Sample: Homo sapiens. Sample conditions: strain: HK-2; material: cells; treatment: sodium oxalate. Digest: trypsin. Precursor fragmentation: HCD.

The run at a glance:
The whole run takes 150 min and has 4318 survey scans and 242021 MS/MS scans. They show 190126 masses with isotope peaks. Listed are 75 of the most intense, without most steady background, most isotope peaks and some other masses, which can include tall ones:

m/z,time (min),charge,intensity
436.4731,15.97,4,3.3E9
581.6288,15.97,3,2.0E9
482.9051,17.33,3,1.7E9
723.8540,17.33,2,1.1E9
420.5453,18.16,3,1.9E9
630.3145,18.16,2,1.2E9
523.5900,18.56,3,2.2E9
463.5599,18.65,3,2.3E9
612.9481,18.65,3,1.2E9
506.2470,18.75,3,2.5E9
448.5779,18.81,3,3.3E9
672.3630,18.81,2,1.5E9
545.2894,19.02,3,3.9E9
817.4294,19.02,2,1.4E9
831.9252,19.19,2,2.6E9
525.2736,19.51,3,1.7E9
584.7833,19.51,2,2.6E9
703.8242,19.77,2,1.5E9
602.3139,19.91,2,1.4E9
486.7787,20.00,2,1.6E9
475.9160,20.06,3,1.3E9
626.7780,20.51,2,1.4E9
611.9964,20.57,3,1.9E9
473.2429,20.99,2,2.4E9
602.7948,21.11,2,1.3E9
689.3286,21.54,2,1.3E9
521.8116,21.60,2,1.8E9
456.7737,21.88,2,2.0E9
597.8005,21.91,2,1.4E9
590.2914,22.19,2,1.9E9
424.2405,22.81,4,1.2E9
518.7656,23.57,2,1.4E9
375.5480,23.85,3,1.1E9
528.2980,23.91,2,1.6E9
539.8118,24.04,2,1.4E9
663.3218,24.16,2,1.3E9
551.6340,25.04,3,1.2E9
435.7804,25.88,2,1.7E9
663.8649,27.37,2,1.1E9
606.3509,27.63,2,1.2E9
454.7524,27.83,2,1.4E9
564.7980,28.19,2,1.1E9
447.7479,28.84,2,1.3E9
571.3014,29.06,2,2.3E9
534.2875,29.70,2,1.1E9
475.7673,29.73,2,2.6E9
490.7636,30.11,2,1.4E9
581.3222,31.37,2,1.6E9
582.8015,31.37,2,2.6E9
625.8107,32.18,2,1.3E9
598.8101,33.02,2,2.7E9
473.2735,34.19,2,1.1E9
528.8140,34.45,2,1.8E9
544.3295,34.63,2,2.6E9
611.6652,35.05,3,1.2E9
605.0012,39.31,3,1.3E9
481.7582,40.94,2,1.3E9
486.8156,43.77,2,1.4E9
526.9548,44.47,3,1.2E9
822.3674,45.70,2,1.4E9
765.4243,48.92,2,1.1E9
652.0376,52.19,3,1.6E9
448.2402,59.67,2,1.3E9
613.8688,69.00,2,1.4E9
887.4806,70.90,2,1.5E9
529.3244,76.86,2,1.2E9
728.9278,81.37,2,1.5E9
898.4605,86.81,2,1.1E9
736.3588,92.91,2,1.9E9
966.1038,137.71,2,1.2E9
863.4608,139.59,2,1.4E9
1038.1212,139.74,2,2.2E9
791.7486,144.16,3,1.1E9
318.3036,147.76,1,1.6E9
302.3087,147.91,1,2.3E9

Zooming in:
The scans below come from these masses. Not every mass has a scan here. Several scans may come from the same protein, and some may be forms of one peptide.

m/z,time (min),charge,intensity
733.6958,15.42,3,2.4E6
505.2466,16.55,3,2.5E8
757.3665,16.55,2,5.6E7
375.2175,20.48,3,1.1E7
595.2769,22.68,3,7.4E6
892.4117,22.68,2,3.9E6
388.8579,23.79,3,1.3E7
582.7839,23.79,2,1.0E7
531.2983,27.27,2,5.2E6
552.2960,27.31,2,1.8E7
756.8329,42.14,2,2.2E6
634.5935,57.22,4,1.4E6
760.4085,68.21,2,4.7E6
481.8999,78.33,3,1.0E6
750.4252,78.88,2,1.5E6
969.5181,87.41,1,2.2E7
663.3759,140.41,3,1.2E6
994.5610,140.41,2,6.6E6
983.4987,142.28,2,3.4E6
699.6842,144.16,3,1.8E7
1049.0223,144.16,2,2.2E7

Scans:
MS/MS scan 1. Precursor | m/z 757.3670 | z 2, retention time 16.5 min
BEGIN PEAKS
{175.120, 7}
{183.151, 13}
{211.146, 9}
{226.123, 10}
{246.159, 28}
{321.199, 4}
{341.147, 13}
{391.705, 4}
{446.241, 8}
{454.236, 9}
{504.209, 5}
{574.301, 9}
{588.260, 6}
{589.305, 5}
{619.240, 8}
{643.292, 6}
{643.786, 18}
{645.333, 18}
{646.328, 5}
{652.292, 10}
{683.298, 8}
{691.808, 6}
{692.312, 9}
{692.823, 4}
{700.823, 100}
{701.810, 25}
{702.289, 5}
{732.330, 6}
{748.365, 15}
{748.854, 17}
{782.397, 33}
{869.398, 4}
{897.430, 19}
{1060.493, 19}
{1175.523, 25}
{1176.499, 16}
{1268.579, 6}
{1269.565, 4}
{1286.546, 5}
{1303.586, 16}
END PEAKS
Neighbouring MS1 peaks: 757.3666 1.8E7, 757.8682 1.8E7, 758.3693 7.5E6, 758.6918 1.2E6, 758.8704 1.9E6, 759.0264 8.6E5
Interpreted peaks: 175.12 = y1 +R | 246.16 = y2 +A | 446.24 = y4 +AE | 574.30 = y5 +Q | 645.33 = y6 +A | 782.40 = y7 +H | 391.71 = y7²⁺ | 897.43 = y8 +D | 1060.49 = y9 +Y | 1175.52 = y10 +D | 588.26 = y10²⁺ | 1303.59 = y11 +Q | 652.29 = y11²⁺ | 700.82 = y12²⁺ +P | 211.15 = b2 +LP | 454.24 = b4 +QD | 732.33 = b6 +YD | 869.40 = b7 +H | 1268.58 = b11 | 1286.55 = y11-NH3 | 643.29 = y11-H2O²⁺ | 643.79 = y11-NH3²⁺ | 691.81 = y12-H2O²⁺ | 692.31 = y12-NH3²⁺ | 321.20 = b3-H2O | 183.15 = a2 | 748.37 = prec-H2O²⁺ | 748.85 = prec-NH3²⁺ | 226.12 = internal PQ | 341.15 = internal PQD | 619.24 = internal PQDYD
Call: LPQDYDHAQAEAR (0.99)
Protein: Reticulocalbin-1 (RCN1, Q15293)

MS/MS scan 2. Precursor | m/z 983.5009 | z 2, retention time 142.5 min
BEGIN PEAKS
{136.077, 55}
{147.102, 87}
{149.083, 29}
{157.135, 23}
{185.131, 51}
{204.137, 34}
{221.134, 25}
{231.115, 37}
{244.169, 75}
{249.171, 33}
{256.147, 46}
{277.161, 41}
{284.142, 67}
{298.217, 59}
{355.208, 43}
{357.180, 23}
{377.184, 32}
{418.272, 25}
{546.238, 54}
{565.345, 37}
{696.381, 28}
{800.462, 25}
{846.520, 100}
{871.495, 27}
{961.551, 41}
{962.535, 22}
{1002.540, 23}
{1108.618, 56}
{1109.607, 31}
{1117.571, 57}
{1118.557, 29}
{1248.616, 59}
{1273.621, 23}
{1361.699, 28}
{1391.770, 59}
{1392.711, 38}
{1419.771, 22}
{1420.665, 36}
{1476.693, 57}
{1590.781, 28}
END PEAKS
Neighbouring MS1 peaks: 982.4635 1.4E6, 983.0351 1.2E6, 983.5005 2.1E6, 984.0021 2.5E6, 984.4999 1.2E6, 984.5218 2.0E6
Interpreted peaks: 244.17 = y2 +PK | 800.46 = y7 | 871.50 = y8 +A | 1002.54 = y9 +M | 1117.57 = y10 +D | 1248.62 = y11 +M | 1361.70 = y12 +L | 377.18 = b4 | 231.12 = b2-H2O | 221.13 = a2 | 357.18 = internal AGID
Call: FTAGIDLMDMASDILQPK (0.99)
Protein: Delta(3,5)-Delta(2,4)-dienoyl-CoA isomerase, mitochondrial (ECH1, Q13011)

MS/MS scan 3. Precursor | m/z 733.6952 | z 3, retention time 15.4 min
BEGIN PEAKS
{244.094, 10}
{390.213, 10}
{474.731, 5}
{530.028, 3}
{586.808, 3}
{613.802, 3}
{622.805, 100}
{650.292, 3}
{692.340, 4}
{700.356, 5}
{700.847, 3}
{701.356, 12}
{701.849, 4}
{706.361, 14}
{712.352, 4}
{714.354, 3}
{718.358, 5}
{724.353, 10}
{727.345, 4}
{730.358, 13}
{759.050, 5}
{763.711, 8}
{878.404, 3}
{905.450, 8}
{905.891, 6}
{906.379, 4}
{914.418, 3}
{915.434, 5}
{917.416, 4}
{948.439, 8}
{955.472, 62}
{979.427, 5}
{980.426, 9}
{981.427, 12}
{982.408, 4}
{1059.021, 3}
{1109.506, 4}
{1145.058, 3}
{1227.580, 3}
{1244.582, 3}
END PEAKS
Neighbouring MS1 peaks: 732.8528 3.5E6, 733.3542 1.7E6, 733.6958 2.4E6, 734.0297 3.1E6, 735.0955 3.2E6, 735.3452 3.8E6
Interpreted peaks: 390.21 = y4 | 730.36 = y7 +PQD | 955.47 = y9 +PQ | 622.81 = b11²⁺ | 712.35 = y7-H2O | 1227.58 = b11-NH3 | 613.80 = b11-H2O²⁺ | 244.09 = internal QD
Call: RREEEVSGVSDPQPQDAGSR (0.60)
Protein: E3 SUMO-protein ligase CBX4 (CBX4, O00257), if the peptide is right

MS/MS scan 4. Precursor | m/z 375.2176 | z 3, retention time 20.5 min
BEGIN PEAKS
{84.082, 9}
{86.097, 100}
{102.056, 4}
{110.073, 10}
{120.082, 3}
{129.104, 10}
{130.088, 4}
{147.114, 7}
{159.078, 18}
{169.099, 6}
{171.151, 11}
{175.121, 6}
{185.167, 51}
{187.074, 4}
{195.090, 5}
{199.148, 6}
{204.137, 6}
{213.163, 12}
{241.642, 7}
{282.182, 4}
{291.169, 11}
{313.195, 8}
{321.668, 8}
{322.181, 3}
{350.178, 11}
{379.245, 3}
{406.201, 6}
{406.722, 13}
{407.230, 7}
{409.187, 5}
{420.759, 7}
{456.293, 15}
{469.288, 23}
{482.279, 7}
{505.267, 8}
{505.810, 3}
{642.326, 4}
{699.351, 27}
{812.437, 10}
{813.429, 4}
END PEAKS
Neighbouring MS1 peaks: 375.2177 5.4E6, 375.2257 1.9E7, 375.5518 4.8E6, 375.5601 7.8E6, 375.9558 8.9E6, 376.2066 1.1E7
Interpreted peaks: 175.12 = y1 +R | 420.76 = y7²⁺ | 469.29 = y8²⁺ +P | 313.20 = y8³⁺ | 187.07 = b2 +DA | 159.08 = a2 | 282.18 = internal APL | 482.28 = internal PLRD | 86.10 = immonium L/I
Call: DAPLRDPALR (0.80)
Protein: Progranulin (GRN, P28799), if the peptide is right

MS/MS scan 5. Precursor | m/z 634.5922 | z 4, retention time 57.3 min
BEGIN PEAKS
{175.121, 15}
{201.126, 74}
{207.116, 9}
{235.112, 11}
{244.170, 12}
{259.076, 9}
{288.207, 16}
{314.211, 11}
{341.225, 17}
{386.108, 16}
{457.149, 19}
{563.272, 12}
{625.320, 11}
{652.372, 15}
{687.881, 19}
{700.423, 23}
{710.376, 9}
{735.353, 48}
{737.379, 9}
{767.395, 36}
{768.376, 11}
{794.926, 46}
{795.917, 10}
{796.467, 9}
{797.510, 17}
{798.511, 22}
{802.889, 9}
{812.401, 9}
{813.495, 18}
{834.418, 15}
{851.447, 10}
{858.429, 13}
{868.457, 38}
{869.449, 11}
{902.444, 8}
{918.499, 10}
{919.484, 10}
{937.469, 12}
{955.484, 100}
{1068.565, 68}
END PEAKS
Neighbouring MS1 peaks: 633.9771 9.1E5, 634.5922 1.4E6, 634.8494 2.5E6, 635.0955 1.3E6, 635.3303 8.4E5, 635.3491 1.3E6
Interpreted peaks: 175.12 = y1 +R | 288.21 = y2 +I | 563.27 = y4 +C[Carbamidomethyl]D | 735.35 = y6 +TA | 834.42 = y7 +V | 687.88 = b15²⁺ | 794.93 = b17²⁺ +VD | 798.51 = b8-H2O | 314.21 = internal LVT
Call: KPVIAAVHGGC[Carbamidomethyl]IGGGVDLVTAC[Carbamidomethyl]DIR (0.90)
Protein: Delta(3,5)-Delta(2,4)-dienoyl-CoA isomerase, mitochondrial (ECH1, Q13011)

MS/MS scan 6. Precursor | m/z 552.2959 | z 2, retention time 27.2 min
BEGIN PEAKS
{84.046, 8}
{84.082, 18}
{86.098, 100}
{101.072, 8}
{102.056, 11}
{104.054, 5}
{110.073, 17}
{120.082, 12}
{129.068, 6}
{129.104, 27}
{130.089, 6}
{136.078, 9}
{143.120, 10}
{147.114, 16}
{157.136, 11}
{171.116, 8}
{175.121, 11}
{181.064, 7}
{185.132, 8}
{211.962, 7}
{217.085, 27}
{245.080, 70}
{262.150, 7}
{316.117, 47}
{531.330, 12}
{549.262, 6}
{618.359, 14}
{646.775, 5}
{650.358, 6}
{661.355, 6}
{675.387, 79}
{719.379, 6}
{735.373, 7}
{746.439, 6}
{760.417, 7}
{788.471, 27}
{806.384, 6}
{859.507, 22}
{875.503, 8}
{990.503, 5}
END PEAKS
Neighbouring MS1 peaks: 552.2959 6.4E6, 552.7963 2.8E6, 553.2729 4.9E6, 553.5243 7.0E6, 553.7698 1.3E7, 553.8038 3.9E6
Interpreted peaks: 175.12 = y1 +R | 531.33 = y5 | 618.36 = y6 +S | 675.39 = y7 +G | 788.47 = y8 +L | 859.51 = y9 +A | 245.08 = b2 +DE | 316.12 = b3 +A | 217.09 = a2 | 143.12 = internal LG-CO | 157.14 = internal AL-CO | 171.12 = internal LG | 185.13 = internal AL | 84.05 = immonium E-H2O | 86.10 = immonium L/I | 102.06 = immonium E
Call: DEALGSGLVSR (0.99)
Protein: Delta(3,5)-Delta(2,4)-dienoyl-CoA isomerase, mitochondrial (ECH1, Q13011)

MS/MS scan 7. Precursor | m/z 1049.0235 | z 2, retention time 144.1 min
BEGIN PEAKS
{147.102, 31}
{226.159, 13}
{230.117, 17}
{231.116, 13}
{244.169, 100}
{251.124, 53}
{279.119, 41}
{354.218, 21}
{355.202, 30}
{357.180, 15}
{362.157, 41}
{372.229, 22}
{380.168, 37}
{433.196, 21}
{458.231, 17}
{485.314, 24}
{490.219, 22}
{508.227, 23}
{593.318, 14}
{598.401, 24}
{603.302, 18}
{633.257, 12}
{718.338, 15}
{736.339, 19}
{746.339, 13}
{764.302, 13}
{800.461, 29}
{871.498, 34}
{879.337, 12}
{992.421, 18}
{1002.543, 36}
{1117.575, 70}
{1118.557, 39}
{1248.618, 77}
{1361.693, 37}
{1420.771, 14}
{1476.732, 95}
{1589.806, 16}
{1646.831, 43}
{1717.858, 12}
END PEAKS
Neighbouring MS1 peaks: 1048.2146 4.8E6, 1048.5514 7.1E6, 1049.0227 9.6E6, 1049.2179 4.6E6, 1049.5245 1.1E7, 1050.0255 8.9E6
Against scan 2, this peptide measures about 131.05 Da heavier. Recurring here: that scan's y2, y7, y8, y9, y10, y11 and y12. Moved by the same mass: scan 2's b4 to 508.23 (b5 here).
Interpreted peaks: 244.17 = y2 +PK | 372.23 = y3 +Q | 485.31 = y4 +L | 598.40 = y5 +I | 800.46 = y7 +SD | 871.50 = y8 +A | 1002.54 = y9 +M | 1117.58 = y10 +D | 1248.62 = y11 +M | 1361.69 = y12 +L | 1476.73 = y13 +D | 1589.81 = y14 +I | 1646.83 = y15 +G | 1717.86 = y16 +A | 279.12 = b2 +MF | 380.17 = b3 +T | 508.23 = b5 +AG | 736.34 = b7 +ID | 226.16 = y2-H2O | 354.22 = y3-H2O | 355.20 = y3-NH3 | 362.16 = b3-H2O | 433.20 = b4-H2O | 490.22 = b5-H2O | 603.30 = b6-H2O | 718.34 = b7-H2O | 251.12 = a2 | 230.12 = internal TAG | 357.18 = internal AGID
Call: MFTAGIDLMDMASDILQPK (0.99)
Protein: Delta(3,5)-Delta(2,4)-dienoyl-CoA isomerase, mitochondrial (ECH1, Q13011)

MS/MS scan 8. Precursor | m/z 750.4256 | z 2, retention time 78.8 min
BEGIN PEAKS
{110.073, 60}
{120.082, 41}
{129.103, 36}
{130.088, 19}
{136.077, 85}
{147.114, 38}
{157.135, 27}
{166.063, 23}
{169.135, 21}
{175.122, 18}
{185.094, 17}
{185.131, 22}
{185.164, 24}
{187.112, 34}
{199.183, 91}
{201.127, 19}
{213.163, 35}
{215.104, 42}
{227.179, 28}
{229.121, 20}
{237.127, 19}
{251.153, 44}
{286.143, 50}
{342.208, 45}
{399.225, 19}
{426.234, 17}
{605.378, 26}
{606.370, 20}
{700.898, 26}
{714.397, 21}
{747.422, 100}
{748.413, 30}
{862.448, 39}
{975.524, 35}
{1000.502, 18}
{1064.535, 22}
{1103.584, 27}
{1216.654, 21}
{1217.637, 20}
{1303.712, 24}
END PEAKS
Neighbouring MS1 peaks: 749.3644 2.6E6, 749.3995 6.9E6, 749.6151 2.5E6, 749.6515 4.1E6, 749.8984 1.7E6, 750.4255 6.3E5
Interpreted peaks: 175.12 = y1 +R | 747.42 = y6 | 862.45 = y7 +D | 975.52 = y8 +L | 1103.58 = y9 +Q | 1216.65 = y10 +L | 1303.71 = y11 +S | 700.90 = y12²⁺ +P | 169.14 = a2 | 136.08 = immonium Y
Call: VPSLQLDPAQIYR (0.99)
Protein: DNA dC->dU-editing enzyme APOBEC-3B (APOBEC3B, Q9UH17) (or a close relative)

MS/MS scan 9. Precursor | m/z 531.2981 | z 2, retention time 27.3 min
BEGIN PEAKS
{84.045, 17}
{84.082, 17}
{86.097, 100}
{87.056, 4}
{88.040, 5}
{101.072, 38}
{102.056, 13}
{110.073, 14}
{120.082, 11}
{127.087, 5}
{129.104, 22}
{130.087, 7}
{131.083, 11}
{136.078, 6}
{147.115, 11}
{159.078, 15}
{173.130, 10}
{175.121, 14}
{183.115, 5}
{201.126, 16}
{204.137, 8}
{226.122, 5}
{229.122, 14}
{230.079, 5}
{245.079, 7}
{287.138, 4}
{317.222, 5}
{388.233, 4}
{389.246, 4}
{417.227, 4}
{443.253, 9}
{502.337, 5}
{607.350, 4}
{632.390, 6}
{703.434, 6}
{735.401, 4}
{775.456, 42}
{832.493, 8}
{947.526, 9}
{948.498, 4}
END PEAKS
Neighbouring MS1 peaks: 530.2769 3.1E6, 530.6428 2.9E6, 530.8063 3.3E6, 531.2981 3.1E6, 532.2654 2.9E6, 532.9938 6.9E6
Interpreted peaks: 175.12 = y1 +R | 775.46 = y7 | 388.23 = y7²⁺ | 159.08 = b2 +SA | 287.14 = b3 +Q | 443.25 = y8-H2O²⁺ | 131.08 = a2 | 226.12 = internal QP | 84.05 = immonium Q-NH3 | 86.10 = immonium L/I | 101.07 = immonium Q | 120.08 = immonium F
Call: SAQPATFLAR (0.40)
Protein: Progranulin (GRN, P28799), if the peptide is right

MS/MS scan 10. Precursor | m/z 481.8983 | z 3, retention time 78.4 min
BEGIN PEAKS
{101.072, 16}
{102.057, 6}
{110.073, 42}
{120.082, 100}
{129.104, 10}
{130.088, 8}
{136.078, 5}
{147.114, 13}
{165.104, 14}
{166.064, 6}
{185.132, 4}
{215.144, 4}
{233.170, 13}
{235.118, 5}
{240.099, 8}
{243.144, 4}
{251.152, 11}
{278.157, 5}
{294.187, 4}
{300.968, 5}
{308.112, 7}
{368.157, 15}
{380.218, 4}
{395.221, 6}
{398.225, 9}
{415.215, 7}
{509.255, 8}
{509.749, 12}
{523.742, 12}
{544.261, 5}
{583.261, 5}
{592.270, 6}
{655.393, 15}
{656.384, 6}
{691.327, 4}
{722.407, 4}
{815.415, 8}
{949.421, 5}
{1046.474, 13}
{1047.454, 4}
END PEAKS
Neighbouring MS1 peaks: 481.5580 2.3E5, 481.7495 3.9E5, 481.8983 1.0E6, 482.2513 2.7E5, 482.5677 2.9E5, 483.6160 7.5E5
Interpreted peaks: 147.11 = y1 +K | 278.16 = y2 +M | 415.22 = y3 +H | 544.26 = y4 +E | 691.33 = y5 +F | 949.42 = y7 +EE | 1046.47 = y8 +P | 523.74 = y8²⁺ | 592.27 = y9²⁺ +H | 398.23 = b3 +FLH | 129.10 = y1-H2O | 130.09 = y1-NH3 | 583.26 = y9-H2O²⁺ | 380.22 = b3-H2O | 233.17 = a2 | 251.15 = internal LH | 102.06 = immonium E | 110.07 = immonium H | 120.08 = immonium F
Call: FLHPEEFEHMK (0.90)
Protein: Reticulocalbin-1 (RCN1, Q15293)

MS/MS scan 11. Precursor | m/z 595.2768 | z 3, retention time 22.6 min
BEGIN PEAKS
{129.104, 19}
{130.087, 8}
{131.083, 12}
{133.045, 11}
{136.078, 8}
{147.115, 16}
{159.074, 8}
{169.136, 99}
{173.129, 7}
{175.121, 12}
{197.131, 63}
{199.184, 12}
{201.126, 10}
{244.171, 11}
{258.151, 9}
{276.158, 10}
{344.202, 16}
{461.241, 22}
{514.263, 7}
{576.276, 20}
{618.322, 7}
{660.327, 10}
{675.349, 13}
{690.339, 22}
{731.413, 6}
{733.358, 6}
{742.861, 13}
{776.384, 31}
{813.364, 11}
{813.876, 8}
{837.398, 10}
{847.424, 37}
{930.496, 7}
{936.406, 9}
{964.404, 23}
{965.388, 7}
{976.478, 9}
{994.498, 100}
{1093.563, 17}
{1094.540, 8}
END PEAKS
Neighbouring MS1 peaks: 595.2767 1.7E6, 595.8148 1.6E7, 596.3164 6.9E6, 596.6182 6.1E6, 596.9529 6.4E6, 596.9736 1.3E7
Interpreted peaks: 147.12 = y1 +K | 276.16 = y2 +E | 690.34 = y5 +PWM | 576.28 = y9²⁺ | 733.36 = y12²⁺ +EQG | 813.36 = y13²⁺ +C[Carbamidomethyl] | 159.07 = b2 +GT | 129.10 = y1-H2O | 130.09 = y1-NH3 | 258.15 = y2-H2O | 660.33 = y11-NH3²⁺ | 131.08 = a2 | 133.05 = immonium C(cam)
Call: GTC[Carbamidomethyl]EQGPHQVPWMEK (0.90)
Protein: Progranulin (GRN, P28799)

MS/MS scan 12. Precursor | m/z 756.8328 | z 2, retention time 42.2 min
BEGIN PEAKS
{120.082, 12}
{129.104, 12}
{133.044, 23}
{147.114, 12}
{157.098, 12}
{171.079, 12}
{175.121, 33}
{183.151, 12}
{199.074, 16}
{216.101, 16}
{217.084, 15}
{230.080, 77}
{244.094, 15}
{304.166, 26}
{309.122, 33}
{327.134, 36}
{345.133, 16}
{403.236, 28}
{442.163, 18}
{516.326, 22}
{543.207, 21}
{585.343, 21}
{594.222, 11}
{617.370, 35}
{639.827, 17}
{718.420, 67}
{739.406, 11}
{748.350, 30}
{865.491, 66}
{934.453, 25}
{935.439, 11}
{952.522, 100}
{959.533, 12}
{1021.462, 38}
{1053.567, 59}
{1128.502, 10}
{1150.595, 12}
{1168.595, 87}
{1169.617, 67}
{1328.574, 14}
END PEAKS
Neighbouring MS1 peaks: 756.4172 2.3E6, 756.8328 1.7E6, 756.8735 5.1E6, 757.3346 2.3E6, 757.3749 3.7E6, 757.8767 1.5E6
Interpreted peaks: 175.12 = y1 +R | 403.24 = y3 +EV | 748.35 = y7 | 1021.46 = y9 +SW | 1328.57 = y11 +C[Carbamidomethyl]F | 157.10 = a2 | 120.08 = immonium F | 133.04 = immonium C(cam)
Call: SPC[Carbamidomethyl]FSWGC[Carbamidomethyl]AGEVR (0.80)
Protein: DNA dC->dU-editing enzyme APOBEC-3B (APOBEC3B, Q9UH17) (or a close relative), if the peptide is right

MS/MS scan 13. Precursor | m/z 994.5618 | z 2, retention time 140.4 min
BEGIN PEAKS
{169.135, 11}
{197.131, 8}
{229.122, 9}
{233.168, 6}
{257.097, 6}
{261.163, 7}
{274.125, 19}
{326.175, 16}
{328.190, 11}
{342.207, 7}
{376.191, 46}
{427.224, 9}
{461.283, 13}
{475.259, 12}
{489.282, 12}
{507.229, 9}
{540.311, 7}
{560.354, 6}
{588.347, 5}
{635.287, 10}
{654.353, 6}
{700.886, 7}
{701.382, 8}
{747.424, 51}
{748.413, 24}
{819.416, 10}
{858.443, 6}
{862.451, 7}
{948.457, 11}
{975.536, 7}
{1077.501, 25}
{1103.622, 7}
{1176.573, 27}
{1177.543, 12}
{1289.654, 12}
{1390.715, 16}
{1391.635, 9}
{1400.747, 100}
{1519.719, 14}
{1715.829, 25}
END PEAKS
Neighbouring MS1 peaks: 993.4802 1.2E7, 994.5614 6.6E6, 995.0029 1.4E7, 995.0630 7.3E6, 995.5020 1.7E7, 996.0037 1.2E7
Relative to scan 8, this peptide measures about 488.27 Da heavier. The peaks in common include that scan's y6, y7, y8 and y12²⁺.
Interpreted peaks: 747.42 = y6 | 862.45 = y7 +D | 975.54 = y8 +L | 700.89 = y12²⁺ | 261.16 = b2 +FL | 376.19 = b3 +D | 588.35 = b5 +LV | 233.17 = a2 | 560.35 = a5 | 326.18 = internal LDP | 328.19 = internal DLV | 342.21 = internal LDL | 654.35 = internal PSLQLD | 701.38 = y12²⁺+i
Call: FLDLVPSLQLDPAQIYR (0.90)
Protein: DNA dC->dU-editing enzyme APOBEC-3B (APOBEC3B, Q9UH17) (or a close relative)
Probable second peptide in the scan: IC[Carbamidomethyl]PVETLVEEAIQC[Carbamidomethyl]AEK (2+), giving 274.13 = b2 | 507.23 = y4 | 635.29 = y5 | 819.42 = y7 | 948.46 = y8 | 1077.50 = y9 | 1176.57 = y10 | 1289.65 = y11

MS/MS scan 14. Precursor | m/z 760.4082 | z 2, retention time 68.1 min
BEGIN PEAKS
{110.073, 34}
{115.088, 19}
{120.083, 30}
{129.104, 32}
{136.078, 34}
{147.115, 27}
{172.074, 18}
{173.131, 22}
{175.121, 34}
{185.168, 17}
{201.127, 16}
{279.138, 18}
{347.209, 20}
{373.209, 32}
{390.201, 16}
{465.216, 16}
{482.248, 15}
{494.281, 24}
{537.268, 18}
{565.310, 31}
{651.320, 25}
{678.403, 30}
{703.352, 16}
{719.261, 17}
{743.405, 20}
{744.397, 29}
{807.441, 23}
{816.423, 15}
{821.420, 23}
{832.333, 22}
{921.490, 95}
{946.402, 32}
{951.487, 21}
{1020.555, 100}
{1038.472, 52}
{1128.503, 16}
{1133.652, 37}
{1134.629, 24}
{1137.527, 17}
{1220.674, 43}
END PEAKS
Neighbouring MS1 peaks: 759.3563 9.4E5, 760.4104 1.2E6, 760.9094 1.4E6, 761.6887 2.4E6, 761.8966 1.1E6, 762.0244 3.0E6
Interpreted peaks: 175.12 = y1 +R | 347.21 = y3 +TA | 494.28 = y4 +F | 565.31 = y5 +A | 678.40 = y6 +L | 807.44 = y7 +E | 921.49 = y8 +N | 1020.56 = y9 +V | 1133.65 = y10 +L | 1220.67 = y11 +S | 172.07 = b2 +GN | 482.25 = b5-H2O | 173.13 = internal SL-CO | 201.13 = internal SL | 120.08 = immonium F
Call: GNQSLVNELAFTAR (0.99)
Protein: Delta(3,5)-Delta(2,4)-dienoyl-CoA isomerase, mitochondrial (ECH1, Q13011)

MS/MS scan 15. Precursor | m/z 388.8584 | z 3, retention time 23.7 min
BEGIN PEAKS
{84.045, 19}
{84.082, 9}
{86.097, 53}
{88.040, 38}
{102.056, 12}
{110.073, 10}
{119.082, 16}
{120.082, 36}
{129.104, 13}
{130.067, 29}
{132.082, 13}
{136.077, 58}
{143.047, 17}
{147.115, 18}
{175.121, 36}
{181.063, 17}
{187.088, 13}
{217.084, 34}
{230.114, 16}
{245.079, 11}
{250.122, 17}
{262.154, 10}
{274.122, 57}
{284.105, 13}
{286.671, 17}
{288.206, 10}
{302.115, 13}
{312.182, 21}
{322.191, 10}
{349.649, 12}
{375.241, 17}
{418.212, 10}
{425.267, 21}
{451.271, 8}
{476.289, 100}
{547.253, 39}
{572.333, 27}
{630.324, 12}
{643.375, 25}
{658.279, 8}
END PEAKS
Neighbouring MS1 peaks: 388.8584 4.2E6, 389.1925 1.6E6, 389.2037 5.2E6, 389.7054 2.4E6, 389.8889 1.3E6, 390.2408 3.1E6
Interpreted peaks: 175.12 = y1 +R | 312.18 = y2 +H | 425.27 = y3 +L | 572.33 = y4 +F | 286.67 = y4²⁺ | 643.38 = y5 +A | 322.19 = y5²⁺ | 245.08 = b2 +DE | 88.04 = a1 | 217.08 = a2 | 84.05 = immonium E-H2O | 86.10 = immonium L/I | 102.06 = immonium E | 110.07 = immonium H | 120.08 = immonium F | 136.08 = immonium Y
Call: DENYAFLHR (0.99)
Protein: DNA dC->dU-editing enzyme APOBEC-3B (APOBEC3B, Q9UH17)

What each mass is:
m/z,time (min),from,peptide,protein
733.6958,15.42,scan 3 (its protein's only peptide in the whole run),RREEEVSGVSDPQPQDAGSR (uncertain),"CBX4, if the peptide is right (rests on one peptide)"
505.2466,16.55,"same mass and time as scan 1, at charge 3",LPQDYDHAQAEAR,RCN1
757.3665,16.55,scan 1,LPQDYDHAQAEAR,RCN1
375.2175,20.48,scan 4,DAPLRDPALR (uncertain),"GRN, if the peptide is right"
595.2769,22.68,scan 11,GTC[Carbamidomethyl]EQGPHQVPWMEK,GRN
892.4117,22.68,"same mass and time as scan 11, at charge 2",GTC[Carbamidomethyl]EQGPHQVPWMEK,GRN
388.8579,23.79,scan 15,DENYAFLHR,APOBEC3B
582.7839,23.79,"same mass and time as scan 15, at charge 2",DENYAFLHR,APOBEC3B
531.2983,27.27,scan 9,SAQPATFLAR (only a guess),"GRN, if the peptide is right"
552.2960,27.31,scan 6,DEALGSGLVSR,ECH1
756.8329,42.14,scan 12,SPC[Carbamidomethyl]FSWGC[Carbamidomethyl]AGEVR (uncertain),"APOBEC3B (or a close relative), if the peptide is right"
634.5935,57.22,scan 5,KPVIAAVHGGC[Carbamidomethyl]IGGGVDLVTAC[Carbamidomethyl]DIR,ECH1
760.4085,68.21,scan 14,GNQSLVNELAFTAR,ECH1
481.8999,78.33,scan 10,FLHPEEFEHMK,RCN1
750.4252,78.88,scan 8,VPSLQLDPAQIYR,APOBEC3B (or a close relative)
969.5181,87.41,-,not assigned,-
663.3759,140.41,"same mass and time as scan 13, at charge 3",FLDLVPSLQLDPAQIYR,APOBEC3B (or a close relative)
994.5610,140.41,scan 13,FLDLVPSLQLDPAQIYR,APOBEC3B (or a close relative)
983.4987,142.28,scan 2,FTAGIDLMDMASDILQPK,ECH1
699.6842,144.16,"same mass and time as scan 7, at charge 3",MFTAGIDLMDMASDILQPK,ECH1
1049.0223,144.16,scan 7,MFTAGIDLMDMASDILQPK,ECH1

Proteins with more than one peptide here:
- Scans 1 and 10: 2 peptides of Reticulocalbin-1 (RCN1, Q15293). These scans cover residues 194-204 and 274-286 of its 331 residues.
- Scans 2, 5, 6, 7 and 14: 5 peptides of Delta(3,5)-Delta(2,4)-dienoyl-CoA isomerase, mitochondrial (ECH1, Q13011). These scans cover residues 113-131, 161-185, 217-230 and 235-245 of its 328 residues.
- Scans 8, 13 and 15: 3 peptides of DNA dC->dU-editing enzyme APOBEC-3B (APOBEC3B, Q9UH17). These scans cover residues 175-183 and 258-274 of its 382 residues. 2 of the peptides could also come from a close relative. Scan 12 may belong here too.